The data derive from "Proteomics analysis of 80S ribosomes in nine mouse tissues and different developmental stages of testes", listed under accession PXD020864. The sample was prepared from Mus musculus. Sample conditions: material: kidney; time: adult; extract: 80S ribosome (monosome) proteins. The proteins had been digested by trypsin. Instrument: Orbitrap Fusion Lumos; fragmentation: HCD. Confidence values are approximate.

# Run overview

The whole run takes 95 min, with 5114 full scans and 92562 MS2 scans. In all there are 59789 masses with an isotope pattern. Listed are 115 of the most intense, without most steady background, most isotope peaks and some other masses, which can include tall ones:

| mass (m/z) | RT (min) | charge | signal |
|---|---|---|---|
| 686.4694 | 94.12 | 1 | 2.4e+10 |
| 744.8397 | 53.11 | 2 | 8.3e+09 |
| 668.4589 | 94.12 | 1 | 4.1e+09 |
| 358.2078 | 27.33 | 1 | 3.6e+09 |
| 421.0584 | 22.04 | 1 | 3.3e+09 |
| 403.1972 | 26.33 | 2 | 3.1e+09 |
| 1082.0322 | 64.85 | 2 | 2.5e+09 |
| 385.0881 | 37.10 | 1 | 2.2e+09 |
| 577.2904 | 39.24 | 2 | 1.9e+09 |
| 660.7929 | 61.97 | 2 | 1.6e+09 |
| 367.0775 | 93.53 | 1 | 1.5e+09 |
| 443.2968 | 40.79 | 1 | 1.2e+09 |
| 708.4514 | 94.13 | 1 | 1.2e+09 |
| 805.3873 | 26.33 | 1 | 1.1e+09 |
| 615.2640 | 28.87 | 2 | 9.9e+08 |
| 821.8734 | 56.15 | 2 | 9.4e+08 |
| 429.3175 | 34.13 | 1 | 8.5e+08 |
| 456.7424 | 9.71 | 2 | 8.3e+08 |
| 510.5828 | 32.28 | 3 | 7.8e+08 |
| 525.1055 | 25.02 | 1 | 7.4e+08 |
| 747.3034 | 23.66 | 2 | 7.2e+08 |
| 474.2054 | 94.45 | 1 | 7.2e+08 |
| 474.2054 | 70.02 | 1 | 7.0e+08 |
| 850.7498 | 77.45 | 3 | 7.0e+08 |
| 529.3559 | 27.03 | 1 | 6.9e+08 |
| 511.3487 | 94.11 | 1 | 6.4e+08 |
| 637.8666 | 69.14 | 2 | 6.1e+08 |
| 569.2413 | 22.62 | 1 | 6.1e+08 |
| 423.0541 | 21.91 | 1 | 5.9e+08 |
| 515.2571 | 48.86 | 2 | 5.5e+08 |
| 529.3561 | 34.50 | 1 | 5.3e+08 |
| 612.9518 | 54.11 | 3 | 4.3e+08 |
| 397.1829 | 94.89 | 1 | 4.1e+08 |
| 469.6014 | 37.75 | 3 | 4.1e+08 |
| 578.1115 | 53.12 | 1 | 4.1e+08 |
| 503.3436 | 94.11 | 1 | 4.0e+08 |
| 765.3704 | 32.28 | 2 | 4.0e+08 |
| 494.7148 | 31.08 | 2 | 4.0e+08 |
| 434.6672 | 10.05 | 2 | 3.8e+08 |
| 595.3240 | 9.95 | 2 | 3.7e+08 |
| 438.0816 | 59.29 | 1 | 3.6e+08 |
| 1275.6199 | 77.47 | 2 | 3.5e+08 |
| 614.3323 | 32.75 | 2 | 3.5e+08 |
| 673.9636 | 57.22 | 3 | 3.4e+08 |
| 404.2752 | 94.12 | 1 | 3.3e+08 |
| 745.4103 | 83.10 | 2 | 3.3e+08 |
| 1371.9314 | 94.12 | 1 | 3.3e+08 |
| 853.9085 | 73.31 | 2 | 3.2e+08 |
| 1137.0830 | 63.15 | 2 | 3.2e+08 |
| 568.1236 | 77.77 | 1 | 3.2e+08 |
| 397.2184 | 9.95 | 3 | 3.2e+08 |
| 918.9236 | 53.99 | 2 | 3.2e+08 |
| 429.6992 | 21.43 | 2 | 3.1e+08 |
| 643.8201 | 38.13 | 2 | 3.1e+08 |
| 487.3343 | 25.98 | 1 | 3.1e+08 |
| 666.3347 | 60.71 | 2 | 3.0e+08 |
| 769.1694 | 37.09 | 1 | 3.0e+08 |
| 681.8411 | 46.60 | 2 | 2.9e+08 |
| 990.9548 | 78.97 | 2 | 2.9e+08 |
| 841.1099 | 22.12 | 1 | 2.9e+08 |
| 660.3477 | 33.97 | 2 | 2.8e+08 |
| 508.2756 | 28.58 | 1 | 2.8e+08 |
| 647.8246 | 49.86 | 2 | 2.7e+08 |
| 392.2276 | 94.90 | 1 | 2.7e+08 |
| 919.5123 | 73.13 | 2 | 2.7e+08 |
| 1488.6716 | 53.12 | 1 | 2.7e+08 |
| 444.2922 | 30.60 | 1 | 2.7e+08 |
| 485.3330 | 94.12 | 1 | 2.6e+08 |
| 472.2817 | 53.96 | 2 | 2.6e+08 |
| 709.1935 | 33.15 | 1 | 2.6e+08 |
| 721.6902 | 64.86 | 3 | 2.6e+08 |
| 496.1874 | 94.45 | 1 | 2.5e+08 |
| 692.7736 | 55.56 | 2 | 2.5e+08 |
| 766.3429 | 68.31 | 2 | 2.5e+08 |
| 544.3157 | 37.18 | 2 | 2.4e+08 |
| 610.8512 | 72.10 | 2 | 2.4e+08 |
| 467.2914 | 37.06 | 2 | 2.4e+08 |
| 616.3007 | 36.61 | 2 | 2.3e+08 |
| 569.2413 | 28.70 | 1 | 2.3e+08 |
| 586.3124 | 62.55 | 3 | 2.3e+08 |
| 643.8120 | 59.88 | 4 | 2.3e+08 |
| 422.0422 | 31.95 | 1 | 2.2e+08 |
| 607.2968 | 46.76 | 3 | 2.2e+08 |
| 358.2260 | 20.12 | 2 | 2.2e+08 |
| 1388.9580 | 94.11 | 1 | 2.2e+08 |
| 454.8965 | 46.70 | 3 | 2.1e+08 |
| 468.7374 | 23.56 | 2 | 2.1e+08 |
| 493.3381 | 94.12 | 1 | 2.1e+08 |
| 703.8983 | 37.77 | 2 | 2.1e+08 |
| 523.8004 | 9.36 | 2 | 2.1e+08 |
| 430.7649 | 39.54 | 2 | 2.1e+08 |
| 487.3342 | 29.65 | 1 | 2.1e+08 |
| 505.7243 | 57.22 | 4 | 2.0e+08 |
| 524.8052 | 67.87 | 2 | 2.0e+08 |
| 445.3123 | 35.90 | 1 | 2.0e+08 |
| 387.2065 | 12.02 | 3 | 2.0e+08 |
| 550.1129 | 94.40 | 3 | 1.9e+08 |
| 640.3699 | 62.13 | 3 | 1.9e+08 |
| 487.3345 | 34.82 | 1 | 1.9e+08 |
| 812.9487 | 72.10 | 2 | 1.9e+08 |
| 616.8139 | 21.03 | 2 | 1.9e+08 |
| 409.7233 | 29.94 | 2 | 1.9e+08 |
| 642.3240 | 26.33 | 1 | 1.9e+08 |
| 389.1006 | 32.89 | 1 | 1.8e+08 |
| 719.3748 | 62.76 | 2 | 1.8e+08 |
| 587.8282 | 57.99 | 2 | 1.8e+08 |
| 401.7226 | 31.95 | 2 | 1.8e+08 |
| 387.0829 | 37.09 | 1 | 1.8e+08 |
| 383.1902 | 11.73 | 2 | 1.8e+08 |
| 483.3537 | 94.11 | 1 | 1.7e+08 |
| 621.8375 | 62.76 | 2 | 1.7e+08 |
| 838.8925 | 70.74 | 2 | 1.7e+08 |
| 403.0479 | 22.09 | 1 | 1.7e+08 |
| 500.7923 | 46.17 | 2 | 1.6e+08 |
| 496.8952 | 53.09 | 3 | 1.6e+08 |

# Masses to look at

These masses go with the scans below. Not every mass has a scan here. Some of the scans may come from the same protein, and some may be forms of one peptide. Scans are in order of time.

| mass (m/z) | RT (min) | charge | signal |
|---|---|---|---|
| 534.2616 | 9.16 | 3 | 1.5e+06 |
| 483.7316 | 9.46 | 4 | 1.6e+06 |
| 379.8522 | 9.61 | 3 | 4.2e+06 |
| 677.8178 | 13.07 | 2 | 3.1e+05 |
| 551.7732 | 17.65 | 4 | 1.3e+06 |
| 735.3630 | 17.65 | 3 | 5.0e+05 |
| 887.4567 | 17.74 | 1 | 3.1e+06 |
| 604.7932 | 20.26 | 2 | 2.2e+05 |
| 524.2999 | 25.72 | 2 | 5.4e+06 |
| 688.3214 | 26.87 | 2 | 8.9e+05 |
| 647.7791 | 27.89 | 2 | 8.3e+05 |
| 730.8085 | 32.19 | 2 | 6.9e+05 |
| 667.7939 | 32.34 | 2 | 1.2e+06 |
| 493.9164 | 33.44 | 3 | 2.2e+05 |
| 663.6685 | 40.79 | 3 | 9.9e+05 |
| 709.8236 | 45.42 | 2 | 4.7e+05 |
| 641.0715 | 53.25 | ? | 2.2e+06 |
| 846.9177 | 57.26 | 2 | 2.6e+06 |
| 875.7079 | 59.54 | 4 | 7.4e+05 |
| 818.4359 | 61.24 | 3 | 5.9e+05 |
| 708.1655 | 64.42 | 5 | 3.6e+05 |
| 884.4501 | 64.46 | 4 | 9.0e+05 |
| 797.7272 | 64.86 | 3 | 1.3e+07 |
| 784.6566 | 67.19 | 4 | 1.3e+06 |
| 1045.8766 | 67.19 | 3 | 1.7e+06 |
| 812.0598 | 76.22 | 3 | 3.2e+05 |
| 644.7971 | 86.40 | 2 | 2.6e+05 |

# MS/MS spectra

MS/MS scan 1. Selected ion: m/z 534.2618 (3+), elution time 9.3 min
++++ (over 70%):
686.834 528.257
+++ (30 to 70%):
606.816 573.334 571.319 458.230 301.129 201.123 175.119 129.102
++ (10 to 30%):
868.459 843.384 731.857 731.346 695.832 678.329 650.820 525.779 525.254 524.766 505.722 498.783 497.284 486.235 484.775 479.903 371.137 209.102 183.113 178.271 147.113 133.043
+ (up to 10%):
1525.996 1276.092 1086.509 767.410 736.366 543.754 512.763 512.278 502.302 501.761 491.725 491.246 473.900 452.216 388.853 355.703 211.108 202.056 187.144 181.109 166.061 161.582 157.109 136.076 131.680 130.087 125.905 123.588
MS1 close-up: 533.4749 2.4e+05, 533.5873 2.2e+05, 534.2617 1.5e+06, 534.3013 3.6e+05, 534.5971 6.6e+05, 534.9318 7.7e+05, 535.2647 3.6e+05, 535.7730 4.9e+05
What it could be: {"EVC[+57.0215]SEKTGHAEVVR": 0.99}
Source protein: Mitochondrial peptide methionine sulfoxide reductase (Msra, Q9D6Y7)
Peak identities: parent-H2O^3+ (528.257), y(12)^2+ (686.834), a(2) (201.123), y(11)^2+ (606.816), y(1) (175.119), y(5) (573.334), y(8) (868.459), immonium C(cam) (133.043), y(9)^2+ (498.783), y(12)-NH3^2+ (678.329), b(9)-H2O^2+ (505.722), int HA (209.102), b(3)-H2O (371.137), y(7) (767.410), y(4) (502.302), y(6)^2+ (355.703), b(2)-H2O (211.108), y(13)^2+ (736.366), y(13)^3+ (491.246), y(1)-H2O (157.109), int HA-CO (181.109)

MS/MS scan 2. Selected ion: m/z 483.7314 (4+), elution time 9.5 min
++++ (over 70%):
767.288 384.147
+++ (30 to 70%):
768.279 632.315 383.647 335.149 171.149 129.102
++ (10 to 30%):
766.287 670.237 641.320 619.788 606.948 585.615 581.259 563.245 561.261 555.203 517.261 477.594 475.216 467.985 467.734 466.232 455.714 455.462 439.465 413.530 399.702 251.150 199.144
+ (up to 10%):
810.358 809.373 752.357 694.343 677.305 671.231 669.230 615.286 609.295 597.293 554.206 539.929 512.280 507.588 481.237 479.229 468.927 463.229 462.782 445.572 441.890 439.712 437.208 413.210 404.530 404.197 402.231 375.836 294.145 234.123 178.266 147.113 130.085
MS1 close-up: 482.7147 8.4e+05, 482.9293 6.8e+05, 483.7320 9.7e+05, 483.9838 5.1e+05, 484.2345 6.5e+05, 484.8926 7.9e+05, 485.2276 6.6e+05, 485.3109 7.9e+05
What it could be: {"LHERGDASKEDIDTAM[+15.9949]K": 0.99}
Source protein: Hydroxyacyl-coenzyme A dehydrogenase, mitochondrial (Hadh, Q61425)
Peak identities: y(1)-H2O (129.102), y(16)^4+ (455.462), parent-CH4SO^4+ (467.734), y(5) (581.259), y(16)^3+ (606.948), y(4) (466.232), b(11)^3+ (413.530), b(2) (251.150), y(15)^3+ (561.261), y(5)-H2O (563.245), y(5)-CH4SO (517.261), y(16)^4+ isotope (455.714), parent-CH4SO^4+ isotope (467.985), b(11)^2+ (619.788), y(1) (147.113), y(4)-CH4SO (402.231), parent-H2O^4+ (479.229), y(6) (694.343), y(2) (294.145), y(1)-NH3 (130.085), y(7) (809.373)

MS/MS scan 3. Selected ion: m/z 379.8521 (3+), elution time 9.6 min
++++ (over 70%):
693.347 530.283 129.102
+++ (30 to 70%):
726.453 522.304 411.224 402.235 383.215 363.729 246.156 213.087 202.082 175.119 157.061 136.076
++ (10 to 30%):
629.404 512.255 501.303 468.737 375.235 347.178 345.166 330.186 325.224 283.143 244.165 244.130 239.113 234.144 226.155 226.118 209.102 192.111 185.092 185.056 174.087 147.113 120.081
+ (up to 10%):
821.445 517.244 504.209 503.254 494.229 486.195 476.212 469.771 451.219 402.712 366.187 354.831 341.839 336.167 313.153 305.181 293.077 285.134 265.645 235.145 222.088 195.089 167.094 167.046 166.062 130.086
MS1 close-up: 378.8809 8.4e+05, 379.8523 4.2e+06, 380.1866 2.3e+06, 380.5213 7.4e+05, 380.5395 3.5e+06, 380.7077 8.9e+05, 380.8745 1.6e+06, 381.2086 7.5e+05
What it could be: {"NSDKYFHAR": 0.99}
Source protein: Serum amyloid A-1 protein (Saa1, P05366) (or a close relative)
Peak identities: y(5) (693.347), y(4) (530.283), y(3) (383.215), y(2) (246.156), immonium Y (136.076), y(1) (175.119), b(2) (202.082), y(6)^2+ (411.224), y(8)^2+ (512.255), immonium F (120.081), y(7)^2+ (468.737), y(3)^2+ (192.111), b(2)-NH3 (185.056), y(5)^2+ (347.178), a(2) (174.087), int HA (209.102), int DK (244.130), y(4)^2+ (265.645), y(8)^3+ (341.839), int FH (285.134), y(6)-NH3^2+ (402.712), y(3)-NH3 (366.187), y(6) (821.445)
Probable co-eluting peptide: SNPDPKVPASK (3+, m/z 380.54): y(1) (147.113), y(2) (234.144), y(3) (305.181), y(4) (402.235), y(5) (501.303), y(7) (726.453)

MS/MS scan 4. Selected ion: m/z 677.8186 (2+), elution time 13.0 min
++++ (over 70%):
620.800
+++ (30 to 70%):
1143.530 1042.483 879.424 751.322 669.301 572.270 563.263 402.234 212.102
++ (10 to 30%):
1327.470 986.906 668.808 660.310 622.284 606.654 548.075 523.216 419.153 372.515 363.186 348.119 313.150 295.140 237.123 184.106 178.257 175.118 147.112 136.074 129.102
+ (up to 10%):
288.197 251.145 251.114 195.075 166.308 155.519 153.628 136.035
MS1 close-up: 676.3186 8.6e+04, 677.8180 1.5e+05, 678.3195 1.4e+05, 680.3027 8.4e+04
What it could be: {"NPTYKEVC[+57.0215]SEK": 0.99}
Source protein: Mitochondrial peptide methionine sulfoxide reductase (Msra, Q9D6Y7)
Peak identities: y(10)^2+ (620.800), y(8) (1042.483), parent-NH3^2+ (669.301), y(6) (751.322), y(9)^2+ (572.270), y(7) (879.424), b(2) (212.102), y(9) (1143.530), y(9)-H2O^2+ (563.263), parent-H2O^2+ (668.808), y(5) (622.284), y(4) (523.216), y(1)-H2O (129.102), immonium Y (136.074), b(3)-H2O (295.140), a(2) (184.106), y(3) (363.186), b(3) (313.150), y(1) (147.112), b(2)-NH3 (195.075)

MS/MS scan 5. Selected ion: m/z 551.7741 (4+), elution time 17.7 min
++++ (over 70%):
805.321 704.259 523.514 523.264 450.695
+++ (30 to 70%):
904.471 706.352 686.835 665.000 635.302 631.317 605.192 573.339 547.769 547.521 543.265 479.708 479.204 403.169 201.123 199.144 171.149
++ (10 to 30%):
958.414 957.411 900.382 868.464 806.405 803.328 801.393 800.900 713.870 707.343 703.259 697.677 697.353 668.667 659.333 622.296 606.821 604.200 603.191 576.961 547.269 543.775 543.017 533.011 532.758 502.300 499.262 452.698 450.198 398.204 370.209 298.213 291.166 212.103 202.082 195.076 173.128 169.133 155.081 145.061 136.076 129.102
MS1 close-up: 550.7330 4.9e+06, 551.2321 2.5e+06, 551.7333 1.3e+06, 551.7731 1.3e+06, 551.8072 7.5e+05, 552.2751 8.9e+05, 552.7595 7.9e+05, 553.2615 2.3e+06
Compared with scan 1, the neutral mass is about 603.30 Da heavier. The peaks in common include that scan's y(4), y(5), y(8), y(11)^2+ and y(12)^2+.
What it could be: {"NPTYKEVC[+57.0215]SEKTGHAEVVR": 0.99}
Source protein: Mitochondrial peptide methionine sulfoxide reductase (Msra, Q9D6Y7)
Peak identities: y(18)^4+ (523.264), y(18)^4+ isotope (523.514), parent-NH3^4+ (547.521), y(17)^3+ (665.000), parent-NH3^4+ isotope (547.769), y(16)^3+ (631.317), y(12)^2+ (686.835), y(5) (573.339), y(15)^3+ (576.961), y(4) (502.300), y(11)^2+ (606.821), y(18)^3+ (697.353), b(2)-NH3 (195.076), parent-H2O^4+ (547.269), y(14)^2+ (800.900), y(8) (868.464), b(2) (212.103), immonium Y (136.076)
Probable co-eluting peptide: VVVVAGETGSGK (2+, m/z 551.81): b(2) (199.144), y(3) (291.166), b(3) (298.213), y(7) (635.302), y(10) (904.471)

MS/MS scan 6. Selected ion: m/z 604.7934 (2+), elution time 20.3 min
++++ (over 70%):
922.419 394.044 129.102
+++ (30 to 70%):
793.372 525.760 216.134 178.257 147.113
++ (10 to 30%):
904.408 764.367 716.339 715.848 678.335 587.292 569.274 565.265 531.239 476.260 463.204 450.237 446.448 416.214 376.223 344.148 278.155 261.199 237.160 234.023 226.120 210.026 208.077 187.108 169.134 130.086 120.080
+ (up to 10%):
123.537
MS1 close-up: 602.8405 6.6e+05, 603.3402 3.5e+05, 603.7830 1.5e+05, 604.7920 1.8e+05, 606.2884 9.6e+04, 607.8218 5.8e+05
What it could be: {"ASKEDIDTAMK": 0.99}
Source protein: Hydroxyacyl-coenzyme A dehydrogenase, mitochondrial (Hadh, Q61425)
Peak identities: y(8) (922.419), y(1)-H2O (129.102), y(9)^2+ (525.760), y(7) (793.372), y(1) (147.113), int SK (216.134), y(4) (450.237), y(10)^2+ (569.274), b(5) (531.239), y(8)-H2O (904.408), y(5) (565.265), y(1)-NH3 (130.086), y(2) (278.155), b(4) (416.214)

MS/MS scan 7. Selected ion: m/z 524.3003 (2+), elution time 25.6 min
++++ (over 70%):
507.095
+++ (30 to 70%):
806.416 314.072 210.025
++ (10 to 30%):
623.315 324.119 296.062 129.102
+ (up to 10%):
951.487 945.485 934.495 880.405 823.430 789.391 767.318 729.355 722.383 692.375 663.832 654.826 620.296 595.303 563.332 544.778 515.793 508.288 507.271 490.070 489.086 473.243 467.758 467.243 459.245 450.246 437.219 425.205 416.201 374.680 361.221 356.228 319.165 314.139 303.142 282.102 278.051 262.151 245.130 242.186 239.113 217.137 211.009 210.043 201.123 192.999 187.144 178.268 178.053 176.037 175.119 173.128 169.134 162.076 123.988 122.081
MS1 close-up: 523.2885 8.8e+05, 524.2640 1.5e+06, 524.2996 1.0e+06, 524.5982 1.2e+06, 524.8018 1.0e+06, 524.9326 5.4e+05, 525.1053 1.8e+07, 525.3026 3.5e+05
What it could be: {"LKNELFQR": 0.99}
Source protein: Hydroxyacyl-coenzyme A dehydrogenase, mitochondrial (Hadh, Q61425)
Peak identities: y(6) (806.416), y(7)^2+ (467.758), y(5) (692.375), b(2) (242.186), y(4) (563.332), y(1) (175.119), y(3) (450.246), y(6)-NH3 (789.391), parent-NH3^2+ (515.793), y(7)-NH3^2+ (459.245), b(3) (356.228)
Probable co-eluting peptide: LMHTHQTVDFVSR (3+, m/z 524.26): b(2) (245.130), y(2) (262.151), y(3) (361.221), y(4) (508.288), b(5) (620.296), y(5) (623.315), y(6) (722.383), y(7) (823.430), y(8) (951.487)

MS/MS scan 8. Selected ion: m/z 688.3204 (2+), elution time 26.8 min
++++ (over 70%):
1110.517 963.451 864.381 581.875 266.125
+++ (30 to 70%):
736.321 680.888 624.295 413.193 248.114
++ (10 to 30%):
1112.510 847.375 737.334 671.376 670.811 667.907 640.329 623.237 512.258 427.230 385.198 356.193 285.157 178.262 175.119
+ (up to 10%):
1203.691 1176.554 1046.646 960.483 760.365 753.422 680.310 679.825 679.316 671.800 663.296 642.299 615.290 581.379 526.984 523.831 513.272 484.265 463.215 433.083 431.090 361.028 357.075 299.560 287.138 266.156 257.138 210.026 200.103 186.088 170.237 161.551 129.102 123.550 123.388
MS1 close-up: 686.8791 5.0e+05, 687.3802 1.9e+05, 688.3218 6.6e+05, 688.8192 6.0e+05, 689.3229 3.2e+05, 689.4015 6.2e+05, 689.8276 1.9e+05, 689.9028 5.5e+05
What it could be: {"GAHFVQLC[+57.0215]C[+57.0215]QR": 0.99}
Source protein: Methylcrotonoyl-CoA carboxylase beta chain, mitochondrial (Mccc2, Q3ULD5)
Peak identities: y(8) (1110.517), y(7) (963.451), b(3) (266.125), y(6) (864.381), b(4) (413.193), y(9)^2+ (624.295), b(3)-H2O (248.114), y(5) (736.321), y(4) (623.237), b(5) (512.258), a(4) (385.198), y(1) (175.119), parent-H2O^2+ (679.316), a(5) (484.265)

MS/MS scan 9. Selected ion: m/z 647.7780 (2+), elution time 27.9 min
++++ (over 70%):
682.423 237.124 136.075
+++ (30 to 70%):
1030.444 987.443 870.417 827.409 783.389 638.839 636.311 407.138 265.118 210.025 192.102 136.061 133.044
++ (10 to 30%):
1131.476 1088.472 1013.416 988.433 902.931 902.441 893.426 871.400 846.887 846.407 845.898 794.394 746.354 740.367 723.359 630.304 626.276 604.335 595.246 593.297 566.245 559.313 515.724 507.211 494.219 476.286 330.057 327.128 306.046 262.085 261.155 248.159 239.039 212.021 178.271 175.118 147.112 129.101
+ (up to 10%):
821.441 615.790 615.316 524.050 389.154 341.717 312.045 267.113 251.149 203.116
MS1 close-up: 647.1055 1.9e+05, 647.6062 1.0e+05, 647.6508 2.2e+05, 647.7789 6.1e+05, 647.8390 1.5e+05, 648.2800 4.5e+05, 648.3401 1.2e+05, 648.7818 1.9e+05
What it could be: {"YTC[+57.0215]SFC[+57.0215]GK[+43.0058]TK": 0.85}
Source protein: Large ribosomal subunit protein eL43 (Rpl37a, P61514)
Peak identities: a(2) (237.124), immonium Y (136.075), y(7) (870.417), y(8) (1030.444), y(5) (636.311), b(2) (265.118), y(6) (783.389), b(3)-H2O (407.138), immonium C(cam) (133.044), y(8)-NH3 (1013.416), y(4) (476.286), y(2) (248.159), y(8)^2+ (515.724), y(1)-H2O (129.101), y(1) (147.112), y(9) (1131.476), y(8)-NH3^2+ (507.211), y(9)^2+ (566.245)

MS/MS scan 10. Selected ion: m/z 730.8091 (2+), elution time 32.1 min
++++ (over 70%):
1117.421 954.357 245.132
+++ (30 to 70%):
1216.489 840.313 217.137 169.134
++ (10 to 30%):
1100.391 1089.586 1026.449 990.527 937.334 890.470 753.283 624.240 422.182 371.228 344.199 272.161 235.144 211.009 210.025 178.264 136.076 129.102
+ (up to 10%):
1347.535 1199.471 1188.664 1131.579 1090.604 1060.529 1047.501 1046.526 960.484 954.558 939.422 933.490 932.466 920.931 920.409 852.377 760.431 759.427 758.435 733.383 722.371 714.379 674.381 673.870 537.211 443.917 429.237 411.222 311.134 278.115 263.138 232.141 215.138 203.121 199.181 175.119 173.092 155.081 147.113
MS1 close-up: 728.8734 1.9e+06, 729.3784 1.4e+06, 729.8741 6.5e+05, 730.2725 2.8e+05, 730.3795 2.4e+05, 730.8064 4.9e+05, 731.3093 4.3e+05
What it could be: {"LMVYNSESDSC[+57.0215]R": 0.99}
Source protein: Golgi reassembly-stacking protein 1 (Gorasp1, Q91X51)
Peak identities: y(9) (1117.421), b(2) (245.132), y(8) (954.357), a(2) (217.137), y(10) (1216.489), y(7) (840.313), y(5) (624.240), b(3) (344.199), y(6) (753.283), y(3) (422.182), immonium Y (136.076), y(9)-NH3 (1100.391), y(8)-NH3 (937.334), int VY-CO (235.144), y(1) (175.119), y(10)-NH3 (1199.471), int VY (263.138), y(4) (537.211), int YN (278.115), y(11) (1347.535)

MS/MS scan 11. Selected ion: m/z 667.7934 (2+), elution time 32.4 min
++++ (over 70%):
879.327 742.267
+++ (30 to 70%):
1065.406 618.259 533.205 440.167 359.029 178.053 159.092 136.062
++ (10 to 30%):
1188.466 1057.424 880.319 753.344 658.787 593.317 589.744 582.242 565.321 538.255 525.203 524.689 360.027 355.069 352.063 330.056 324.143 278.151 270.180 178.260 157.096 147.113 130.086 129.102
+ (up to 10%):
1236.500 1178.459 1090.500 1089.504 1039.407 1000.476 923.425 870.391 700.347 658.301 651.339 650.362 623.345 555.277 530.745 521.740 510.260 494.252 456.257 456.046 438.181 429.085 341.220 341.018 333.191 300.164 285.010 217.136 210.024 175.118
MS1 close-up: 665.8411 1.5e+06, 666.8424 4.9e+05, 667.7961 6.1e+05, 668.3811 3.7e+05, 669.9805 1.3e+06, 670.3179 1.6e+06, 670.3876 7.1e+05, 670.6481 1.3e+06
What it could be: {"VGIWHC[+57.0215]GSC[+57.0215]MK": 0.99}
Source protein: Large ribosomal subunit protein eL43 (Rpl37a, P61514)
Peak identities: y(7) (879.327), y(6) (742.267), immonium W (159.092), y(8)^2+ (533.205), y(8) (1065.406), y(10)^2+ (618.259), y(7)^2+ (440.167), y(1) (147.113), a(2) (129.102), y(5) (582.242), b(5) (593.317), y(8)-NH3^2+ (524.689), y(2) (278.151), a(5) (565.321), int WH (324.143), b(10) (1188.466), b(3) (270.180), b(6) (753.344), parent-H2O^2+ (658.787), y(9)^2+ (589.744), b(9) (1057.424), b(2) (157.096), y(1)-NH3 (130.086), b(4) (456.257), int GIWH (494.252), y(3) (438.181), b(9)-H2O (1039.407)

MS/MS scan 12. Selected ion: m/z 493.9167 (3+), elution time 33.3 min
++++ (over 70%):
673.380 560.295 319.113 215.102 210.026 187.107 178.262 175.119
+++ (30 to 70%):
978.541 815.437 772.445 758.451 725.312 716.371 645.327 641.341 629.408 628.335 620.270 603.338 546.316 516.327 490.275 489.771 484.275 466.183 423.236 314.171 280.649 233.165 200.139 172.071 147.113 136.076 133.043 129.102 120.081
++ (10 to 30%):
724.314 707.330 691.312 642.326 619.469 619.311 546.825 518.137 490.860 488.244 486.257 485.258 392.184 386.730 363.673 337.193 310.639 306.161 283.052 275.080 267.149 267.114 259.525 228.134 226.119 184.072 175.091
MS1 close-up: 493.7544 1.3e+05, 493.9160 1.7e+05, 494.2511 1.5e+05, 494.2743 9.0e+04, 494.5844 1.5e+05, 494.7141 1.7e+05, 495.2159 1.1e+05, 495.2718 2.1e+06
What it could be: {"C[+57.0215]NNLGYEINKVR": 0.99}
Source protein: Lipoprotein lipase (Lpl, P11152)
Peak identities: y(1) (175.119), y(4) (516.327), y(5) (629.408), y(8) (978.541), immonium Y (136.076), y(10)^2+ (603.338), y(6) (758.451), a(1) (133.043), y(9)^2+ (546.316), y(8)^2+ (489.771), b(2) (275.080), parent-NH3^3+ (488.244)

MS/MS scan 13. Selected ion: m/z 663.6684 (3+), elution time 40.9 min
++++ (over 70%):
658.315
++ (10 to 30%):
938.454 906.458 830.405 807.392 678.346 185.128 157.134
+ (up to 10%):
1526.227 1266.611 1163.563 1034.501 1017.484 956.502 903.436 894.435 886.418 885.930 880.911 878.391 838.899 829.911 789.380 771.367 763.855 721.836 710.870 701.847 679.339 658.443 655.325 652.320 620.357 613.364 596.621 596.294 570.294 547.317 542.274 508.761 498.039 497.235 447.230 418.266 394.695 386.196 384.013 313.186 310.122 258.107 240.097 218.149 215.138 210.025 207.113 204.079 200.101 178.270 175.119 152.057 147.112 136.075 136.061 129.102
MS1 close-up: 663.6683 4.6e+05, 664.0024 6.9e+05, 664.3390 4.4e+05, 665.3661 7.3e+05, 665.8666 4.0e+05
What it could be: {"LAQQEKQEQVEMESLAK": 0.99}
Source protein: MICOS complex subunit Mic60 (Immt, Q8CAQ8)
Peak identities: y(7) (807.392), a(2) (157.134), y(8) (906.458), y(16)^2+ (938.454), y(6) (678.346), y(14)-NH3^2+ (830.405), b(2) (185.128), y(15)-NH3^2+ (894.435), y(1)-H2O (129.102), y(7)-H2O (789.380), y(1) (147.112), y(2) (218.149), y(14)-H2O^2+ (829.911), int QE-H2O (240.097), y(14)^2+ (838.899), y(4) (418.266), b(15)^2+ (886.418), y(10) (1163.563), y(9) (1034.501), y(5) (547.317), b(3) (313.186), b(9)^2+ (542.274), y(9)-H2O^2+ (508.761), int AQ (200.101), y(12)-NH3^2+ (701.847), y(9)-NH3 (1017.484), b(5) (570.294), int QE (258.107)

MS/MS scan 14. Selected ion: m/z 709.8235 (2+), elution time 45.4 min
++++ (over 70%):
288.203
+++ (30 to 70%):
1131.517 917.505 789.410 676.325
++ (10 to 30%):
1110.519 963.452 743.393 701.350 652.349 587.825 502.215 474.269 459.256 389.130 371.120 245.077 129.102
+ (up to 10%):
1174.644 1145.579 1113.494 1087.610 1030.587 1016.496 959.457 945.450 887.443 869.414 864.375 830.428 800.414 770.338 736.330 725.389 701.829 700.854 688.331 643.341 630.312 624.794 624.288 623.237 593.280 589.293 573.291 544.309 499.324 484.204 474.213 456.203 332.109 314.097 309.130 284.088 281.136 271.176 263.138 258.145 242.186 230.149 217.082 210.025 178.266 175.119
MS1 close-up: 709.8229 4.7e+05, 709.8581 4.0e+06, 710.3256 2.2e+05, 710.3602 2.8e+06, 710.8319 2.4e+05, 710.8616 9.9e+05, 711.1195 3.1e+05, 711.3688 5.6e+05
What it could be: not identified

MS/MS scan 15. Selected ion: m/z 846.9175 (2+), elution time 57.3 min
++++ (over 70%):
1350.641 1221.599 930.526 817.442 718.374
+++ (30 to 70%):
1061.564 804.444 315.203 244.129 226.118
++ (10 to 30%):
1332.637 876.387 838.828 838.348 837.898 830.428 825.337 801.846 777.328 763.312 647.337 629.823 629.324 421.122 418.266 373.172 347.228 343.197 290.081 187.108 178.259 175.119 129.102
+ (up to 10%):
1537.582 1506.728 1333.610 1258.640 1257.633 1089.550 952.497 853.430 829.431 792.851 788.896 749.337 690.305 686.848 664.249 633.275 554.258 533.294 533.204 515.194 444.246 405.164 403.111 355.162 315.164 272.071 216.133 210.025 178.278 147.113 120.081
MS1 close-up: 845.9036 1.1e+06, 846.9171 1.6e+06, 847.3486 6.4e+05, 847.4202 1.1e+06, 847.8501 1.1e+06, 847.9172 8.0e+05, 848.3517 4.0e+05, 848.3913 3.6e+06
What it could be: {"VSGVEC[+57.0215]MIVANDATVK": 0.99}
Source protein: Methylcrotonoyl-CoA carboxylase beta chain, mitochondrial (Mccc2, Q3ULD5)
Peak identities: y(8) (817.442), y(7) (718.374), y(9) (930.526), y(12) (1350.641), y(11) (1221.599), y(10) (1061.564), a(4) (315.203), b(3)-H2O (226.118), b(3) (244.129), y(6) (647.337), int SGVE (373.172), y(4) (418.266), b(8) (876.387), b(4) (343.197), y(12)-H2O (1332.637), b(2) (187.108), y(1)-H2O (129.102), int EC[+57.0215] (290.081), y(6)-H2O (629.324), int EC[+57.0215]M (421.122), y(3) (347.228), b(7) (763.312), int C[+57.0215]MI (405.164), y(5) (533.294), y(14) (1506.728), int EC[+57.0215]M-H2O (403.111), y(1) (147.113), y(12)-NH3 (1333.610), a(3) (216.133), int EC[+57.0215]-H2O (272.071)

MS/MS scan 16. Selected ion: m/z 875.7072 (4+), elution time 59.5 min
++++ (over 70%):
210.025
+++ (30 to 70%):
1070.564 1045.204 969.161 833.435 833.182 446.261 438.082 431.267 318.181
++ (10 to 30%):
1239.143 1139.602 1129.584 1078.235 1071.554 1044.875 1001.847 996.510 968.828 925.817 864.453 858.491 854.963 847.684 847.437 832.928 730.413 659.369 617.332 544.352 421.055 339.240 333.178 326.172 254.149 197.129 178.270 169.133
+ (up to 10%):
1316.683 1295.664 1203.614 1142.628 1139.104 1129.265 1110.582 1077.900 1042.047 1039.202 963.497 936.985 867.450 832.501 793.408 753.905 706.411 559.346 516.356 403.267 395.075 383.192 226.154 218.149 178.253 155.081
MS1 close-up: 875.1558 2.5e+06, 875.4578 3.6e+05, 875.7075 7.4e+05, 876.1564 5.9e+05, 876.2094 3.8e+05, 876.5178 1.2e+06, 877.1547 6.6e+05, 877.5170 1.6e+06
What it could be: {"IGPVEVENALAEHPAVAESAVVSSPDKDRGEVVK isolated at M+1": 0.85}
Source protein: Acyl-coenzyme A synthetase ACSM1, mitochondrial (Acsm1, Q91VA0)
Peak identities: y(30)^3+ isotope (1045.204), y(32)^4+ 2nd isotope (833.435), y(32)^4+ isotope (833.182), y(28)^3+ isotope (969.161), y(21)^2+ (1070.564), y(32)^4+ (832.928), y(29)^3+ (1001.847), y(30)^3+ (1044.875), y(27)^3+ (925.817), y(31)^3+ isotope (1078.235), y(22)^2+ isotope (1139.602), y(28)^3+ (968.828), y(24)^2+ (1239.143), y(18)^2+ (936.985), y(10) (1142.628), y(22)^2+ (1139.104), y(25)^2+ (1295.664), y(33)^3+ (1129.265), y(12) (1316.683), y(23)^2+ (1203.614), y(31)^3+ (1077.900)

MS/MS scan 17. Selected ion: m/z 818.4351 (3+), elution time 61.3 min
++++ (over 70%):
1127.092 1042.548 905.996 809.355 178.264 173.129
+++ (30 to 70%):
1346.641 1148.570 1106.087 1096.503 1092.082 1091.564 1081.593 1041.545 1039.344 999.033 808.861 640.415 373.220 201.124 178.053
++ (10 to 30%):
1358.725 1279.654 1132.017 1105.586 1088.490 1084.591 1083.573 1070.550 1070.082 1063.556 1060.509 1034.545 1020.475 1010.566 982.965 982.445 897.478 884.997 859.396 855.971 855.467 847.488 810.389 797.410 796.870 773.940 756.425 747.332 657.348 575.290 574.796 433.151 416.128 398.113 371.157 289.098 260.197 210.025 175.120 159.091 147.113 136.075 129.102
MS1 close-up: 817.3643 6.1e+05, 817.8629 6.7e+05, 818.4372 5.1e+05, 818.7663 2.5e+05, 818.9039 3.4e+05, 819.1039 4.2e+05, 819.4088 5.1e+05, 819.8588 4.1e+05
What it could be: {"TVAGGAWTYNTTSAVTVK[+43.0058]SAIRR": 0.25}
Source protein: Large ribosomal subunit protein eL43 (Rpl37a, P61514), if the peptide is right
Peak identities: y(16)^2+ (905.996), a(2) (173.129), y(21)^2+ (1127.092), y(17)^2+ (999.033), b(2) (201.124), y(20)^2+ (1091.564), y(14)^2+ (773.940), immonium Y (136.075), y(15)^2+ isotope (855.971), y(18)^2+ (1034.545), y(15)^2+ (855.467), y(1) (175.120), y(16)-NH3^2+ (897.478), immonium W (159.091)

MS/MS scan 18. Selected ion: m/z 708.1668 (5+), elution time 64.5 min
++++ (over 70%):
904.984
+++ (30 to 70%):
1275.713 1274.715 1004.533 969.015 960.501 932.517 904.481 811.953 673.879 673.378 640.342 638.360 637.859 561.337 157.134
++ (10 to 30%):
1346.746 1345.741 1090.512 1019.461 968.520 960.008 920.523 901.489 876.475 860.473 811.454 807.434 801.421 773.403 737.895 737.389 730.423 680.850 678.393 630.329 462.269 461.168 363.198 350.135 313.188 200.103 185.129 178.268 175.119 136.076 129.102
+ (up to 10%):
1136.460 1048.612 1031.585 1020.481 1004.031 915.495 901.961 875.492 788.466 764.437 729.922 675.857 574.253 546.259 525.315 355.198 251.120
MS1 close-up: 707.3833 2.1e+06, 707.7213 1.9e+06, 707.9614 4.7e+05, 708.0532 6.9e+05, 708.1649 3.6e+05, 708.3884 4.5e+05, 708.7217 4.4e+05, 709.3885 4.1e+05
What it could be: {"LDKFAAEHTIFASNTSSLQITNIANATTRQDR isolated at M+2": 0.60}
Source protein: Hydroxyacyl-coenzyme A dehydrogenase, mitochondrial (Hadh, Q61425), if the peptide is right
Peak identities: y(12)^2+ (680.850), y(14)^2+ (801.421), y(13)^2+ isotope (737.895), b(14)^2+ (773.403), y(13)^2+ (737.389), y(1) (175.119), y(16)^2+ (901.489), y(11)^2+ (630.329)

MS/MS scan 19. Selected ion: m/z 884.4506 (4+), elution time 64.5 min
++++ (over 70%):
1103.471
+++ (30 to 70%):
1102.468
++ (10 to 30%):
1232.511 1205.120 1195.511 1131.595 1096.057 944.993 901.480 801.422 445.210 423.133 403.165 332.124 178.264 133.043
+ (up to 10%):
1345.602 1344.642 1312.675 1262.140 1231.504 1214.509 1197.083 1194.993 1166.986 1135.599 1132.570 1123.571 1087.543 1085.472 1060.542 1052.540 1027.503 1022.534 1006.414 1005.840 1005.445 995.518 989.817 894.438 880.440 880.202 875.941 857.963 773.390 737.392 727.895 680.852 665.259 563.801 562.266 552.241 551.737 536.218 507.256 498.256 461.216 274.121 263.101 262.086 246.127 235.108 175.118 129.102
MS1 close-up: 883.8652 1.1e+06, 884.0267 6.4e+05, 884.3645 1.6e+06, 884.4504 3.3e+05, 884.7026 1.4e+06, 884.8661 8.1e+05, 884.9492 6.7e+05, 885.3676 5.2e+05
What it could be: {"LDKFAAEHTIFASNTSSLQITNIANATTRQDR": 0.90}
Source protein: Hydroxyacyl-coenzyme A dehydrogenase, mitochondrial (Hadh, Q61425)
Peak identities: y(17)^2+ (944.993), y(14)^2+ (801.422), y(22)^2+ (1205.120), y(20)^2+ (1096.057), y(16)^2+ (901.480), y(18)^2+ (995.518), y(15)^2+ (857.963), y(12)^2+ (680.852), y(13)^2+ (737.392), y(20)-NH3^2+ (1087.543), y(19)^2+ (1052.540), b(9)^2+ (507.256), parent-NH3^4+ (880.202), b(9)-H2O^2+ (498.256), y(1) (175.118), b(14)^2+ (773.390), b(10)^2+ (563.801), b(8)-H2O (894.438)

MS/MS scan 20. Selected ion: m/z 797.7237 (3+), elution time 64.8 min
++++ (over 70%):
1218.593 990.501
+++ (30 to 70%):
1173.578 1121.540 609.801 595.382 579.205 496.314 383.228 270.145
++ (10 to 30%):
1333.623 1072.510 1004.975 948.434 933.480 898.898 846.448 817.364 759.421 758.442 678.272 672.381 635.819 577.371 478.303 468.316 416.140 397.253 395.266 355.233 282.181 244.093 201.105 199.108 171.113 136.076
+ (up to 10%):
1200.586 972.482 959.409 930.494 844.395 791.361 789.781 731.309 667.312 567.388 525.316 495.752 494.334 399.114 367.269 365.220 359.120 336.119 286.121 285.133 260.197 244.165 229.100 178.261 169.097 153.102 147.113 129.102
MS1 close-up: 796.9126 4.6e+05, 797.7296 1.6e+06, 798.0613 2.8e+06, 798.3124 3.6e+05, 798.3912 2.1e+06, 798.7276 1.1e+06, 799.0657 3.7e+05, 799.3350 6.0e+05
What it could be: {"TPALIVYGDQDPMGSSSFQHLK": 0.99}
Source protein: Putative protein-lysine deacylase ABHD14B (Abhd14b, Q8VCR7)
Peak identities: y(11) (1218.593), y(9) (990.501), y(11)^2+ (609.801), b(4) (383.228), b(6) (595.382), b(5) (496.314), b(3) (270.145), b(11) (1173.578), y(10) (1121.540), y(7) (846.448), y(8) (933.480), y(16)^2+ (898.898), int PAL (282.181), y(6) (759.421), b(2) (199.108), y(3) (397.253), y(17)^2+ (948.434), int GDQD (416.140), y(12) (1333.623), int PALI (395.266), b(7) (758.442), int PM-CO (201.105), a(4) (355.233), int DQ (244.093), y(18)^2+ (1004.975), b(5)-H2O (478.303), y(15)^2+ (817.364), a(2) (171.113), b(6)-H2O (577.371), a(5) (468.316), immonium Y (136.076), y(5) (672.381), y(12)^2+ (667.312), int PALIV (494.334), int PA (169.097), a(6) (567.388), b(9) (930.494), int YGD (336.119), b(4)-H2O (365.220), int PM (229.100), y(4) (525.316), y(1) (147.113), y(1)-H2O (129.102), y(11)-H2O (1200.586), int PMG (286.121), y(9)^2+ (495.752), y(9)-H2O (972.482), int DQD (359.120), y(2) (260.197)

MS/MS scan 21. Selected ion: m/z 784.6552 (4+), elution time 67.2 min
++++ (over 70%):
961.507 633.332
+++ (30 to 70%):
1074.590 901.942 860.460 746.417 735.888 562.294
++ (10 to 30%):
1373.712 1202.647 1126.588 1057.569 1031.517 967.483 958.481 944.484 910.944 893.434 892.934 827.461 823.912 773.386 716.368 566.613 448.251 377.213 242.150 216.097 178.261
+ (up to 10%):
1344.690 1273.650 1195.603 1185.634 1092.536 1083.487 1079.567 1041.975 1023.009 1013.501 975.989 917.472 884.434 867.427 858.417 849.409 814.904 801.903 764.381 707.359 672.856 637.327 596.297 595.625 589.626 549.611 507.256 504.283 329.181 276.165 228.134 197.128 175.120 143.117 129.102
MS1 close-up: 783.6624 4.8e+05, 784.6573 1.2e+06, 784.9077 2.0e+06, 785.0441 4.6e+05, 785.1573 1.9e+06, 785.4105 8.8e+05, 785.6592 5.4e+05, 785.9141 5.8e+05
Against scan 19, this peptide measures about 399.18 Da lighter. Recurring here: scan 19's b(9)^2+, b(14)^2+ and y(1).
What it could be: {"LDKFAAEHTIFASNTSSLQITNIANATTR": 0.99}
Source protein: Hydroxyacyl-coenzyme A dehydrogenase, mitochondrial (Hadh, Q61425)
Peak identities: y(6) (633.332), y(9) (961.507), y(8) (860.460), y(10) (1074.590), y(5) (562.294), b(17)-H2O^2+ (901.942), y(7) (746.417), b(19)^2+ (1031.517), y(11) (1202.647), b(17)^2+ (910.944), y(9)-NH3 (944.484), b(14)^2+ (773.386), b(15)^2+ (823.912), int LQ (242.150), y(4) (448.251), y(3) (377.213), int NT (216.097), b(18)^2+ (967.483), b(18)-H2O^2+ (958.481), b(10) (1126.588), b(13)^2+ (716.368), y(10)-NH3 (1057.569), b(12)^2+ (672.856), b(15)-H2O^2+ (814.904), b(16)-H2O^2+ (858.417), b(19)-NH3^2+ (1023.009), b(16)^2+ (867.427), b(15)^3+ (549.611), y(11)-NH3 (1185.634), b(12) (1344.690), y(1) (175.120), b(9) (1013.501), b(13)-H2O^2+ (707.359), int SLQ (329.181), y(2) (276.165), b(22)^2+ (1195.603), b(11) (1273.650), int NI (228.134), b(14)-H2O^2+ (764.381), b(9)^2+ (507.256), b(11)^2+ (637.327), b(4) (504.283)

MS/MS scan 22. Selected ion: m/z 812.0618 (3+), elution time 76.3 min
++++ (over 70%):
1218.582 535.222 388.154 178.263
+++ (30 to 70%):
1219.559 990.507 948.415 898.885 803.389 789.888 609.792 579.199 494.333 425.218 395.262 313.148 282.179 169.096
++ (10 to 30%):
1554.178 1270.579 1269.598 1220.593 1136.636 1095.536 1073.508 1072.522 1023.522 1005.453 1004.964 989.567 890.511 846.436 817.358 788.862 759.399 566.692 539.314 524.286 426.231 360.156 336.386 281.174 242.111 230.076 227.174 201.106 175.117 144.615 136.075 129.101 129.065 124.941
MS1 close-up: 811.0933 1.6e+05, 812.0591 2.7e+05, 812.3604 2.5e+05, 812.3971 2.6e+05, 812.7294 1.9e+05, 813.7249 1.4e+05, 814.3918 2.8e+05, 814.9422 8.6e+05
What it could be: {"[+43.0058]-TPALIVYGDQDPMGSSSFQHLK": 0.35}
Source protein: Putative protein-lysine deacylase ABHD14B (Abhd14b, Q8VCR7), if the peptide is right
Peak identities: y(11) (1218.582), y(16)^2+ (898.885), b(3) (313.148), y(17)^2+ (948.415), y(11)^2+ (609.792), int PAL (282.179), int PALI (395.262), b(4) (426.231), b(5) (539.314), y(6) (759.399), y(7) (846.436), y(18)^2+ (1004.964), y(15)^2+ (817.358), y(1)-H2O (129.101), immonium Y (136.075), b(2) (242.111)

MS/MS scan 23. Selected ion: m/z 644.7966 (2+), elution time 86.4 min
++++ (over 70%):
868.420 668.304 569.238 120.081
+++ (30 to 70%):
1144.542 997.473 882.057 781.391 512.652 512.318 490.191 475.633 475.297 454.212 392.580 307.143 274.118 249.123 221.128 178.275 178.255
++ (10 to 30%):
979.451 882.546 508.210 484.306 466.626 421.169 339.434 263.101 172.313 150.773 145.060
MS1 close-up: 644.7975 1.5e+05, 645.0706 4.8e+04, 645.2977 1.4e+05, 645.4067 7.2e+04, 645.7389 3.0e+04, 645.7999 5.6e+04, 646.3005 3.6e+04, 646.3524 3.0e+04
What it could be: {"[+43.0058]-TFESLVDFC[+57.0215]K": 0.90}
Source protein: Hydroxyacyl-coenzyme A dehydrogenase, mitochondrial (Hadh, Q61425)
Peak identities: y(7) (868.420), immonium F (120.081), y(5) (668.304), y(4) (569.238), b(2)-H2O (274.118), y(8) (997.473), y(2) (307.143), b(4)-H2O (490.191), y(3) (454.212), y(9) (1144.542), y(6) (781.391), y(8)-H2O (979.451), b(3) (421.169), b(4) (508.210), b(1) (145.060), int DF (263.101)

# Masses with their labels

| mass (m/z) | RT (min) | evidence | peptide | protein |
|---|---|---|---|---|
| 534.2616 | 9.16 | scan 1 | EVC[+57.0215]SEKTGHAEVVR | Msra |
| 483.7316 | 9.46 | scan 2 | LHERGDASKEDIDTAM[+15.9949]K | Hadh |
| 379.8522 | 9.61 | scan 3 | NSDKYFHAR | Saa1 (or a close relative) |
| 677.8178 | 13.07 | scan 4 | NPTYKEVC[+57.0215]SEK | Msra |
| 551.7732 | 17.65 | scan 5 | NPTYKEVC[+57.0215]SEKTGHAEVVR | Msra |
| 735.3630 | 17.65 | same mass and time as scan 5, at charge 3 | NPTYKEVC[+57.0215]SEKTGHAEVVR | Msra |
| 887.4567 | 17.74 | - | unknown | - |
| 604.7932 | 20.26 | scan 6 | ASKEDIDTAMK | Hadh |
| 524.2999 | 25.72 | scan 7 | LKNELFQR | Hadh |
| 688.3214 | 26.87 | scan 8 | GAHFVQLC[+57.0215]C[+57.0215]QR | Mccc2 |
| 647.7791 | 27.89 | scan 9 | YTC[+57.0215]SFC[+57.0215]GK[+43.0058]TK | Rpl37a |
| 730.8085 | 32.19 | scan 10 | LMVYNSESDSC[+57.0215]R | Gorasp1 |
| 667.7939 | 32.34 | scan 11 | VGIWHC[+57.0215]GSC[+57.0215]MK | Rpl37a |
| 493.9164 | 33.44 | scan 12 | C[+57.0215]NNLGYEINKVR | Lpl |
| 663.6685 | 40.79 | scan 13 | LAQQEKQEQVEMESLAK | Immt |
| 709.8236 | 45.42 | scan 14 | unknown | - |
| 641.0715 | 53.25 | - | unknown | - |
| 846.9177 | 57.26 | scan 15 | VSGVEC[+57.0215]MIVANDATVK | Mccc2 |
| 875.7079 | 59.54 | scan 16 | IGPVEVENALAEHPAVAESAVVSSPDKDRGEVVK isolated at M+1 | Acsm1 |
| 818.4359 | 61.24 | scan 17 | TVAGGAWTYNTTSAVTVK[+43.0058]SAIRR (only a guess) | Rpl37a, if the peptide is right |
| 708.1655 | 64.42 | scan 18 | LDKFAAEHTIFASNTSSLQITNIANATTRQDR isolated at M+2 (uncertain) | Hadh, if the peptide is right |
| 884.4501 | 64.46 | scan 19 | LDKFAAEHTIFASNTSSLQITNIANATTRQDR | Hadh |
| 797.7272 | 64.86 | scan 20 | TPALIVYGDQDPMGSSSFQHLK | Abhd14b |
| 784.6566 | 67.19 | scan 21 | LDKFAAEHTIFASNTSSLQITNIANATTR | Hadh |
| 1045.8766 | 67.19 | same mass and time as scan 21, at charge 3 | LDKFAAEHTIFASNTSSLQITNIANATTR | Hadh |
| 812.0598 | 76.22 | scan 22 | [+43.0058]-TPALIVYGDQDPMGSSSFQHLK (only a guess) | Abhd14b, if the peptide is right |
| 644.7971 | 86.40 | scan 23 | [+43.0058]-TFESLVDFC[+57.0215]K | Hadh |

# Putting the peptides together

- Scans 1, 4 and 5: 3 peptides of Mitochondrial peptide methionine sulfoxide reductase (Msra, Q9D6Y7). These scans cover residues 100-118 of its 233 residues.
- Scans 2, 6, 7, 19, 21 and 23: 6 peptides of Hydroxyacyl-coenzyme A dehydrogenase, mitochondrial (Hadh, Q61425). These scans cover residues 126-165, 193-202 and 233-249 of its 314 residues. Scan 18 may belong here too.
- Scans 8 and 15: 2 peptides of Methylcrotonoyl-CoA carboxylase beta chain, mitochondrial (Mccc2, Q3ULD5). These scans cover residues 126-141 and 384-394 of its 563 residues.
- Scans 9 and 11: 2 peptides of Large ribosomal subunit protein eL43 (Rpl37a, P61514). These scans cover residues 37-46 and 52-62 of its 92 residues. Scan 17 may belong here too.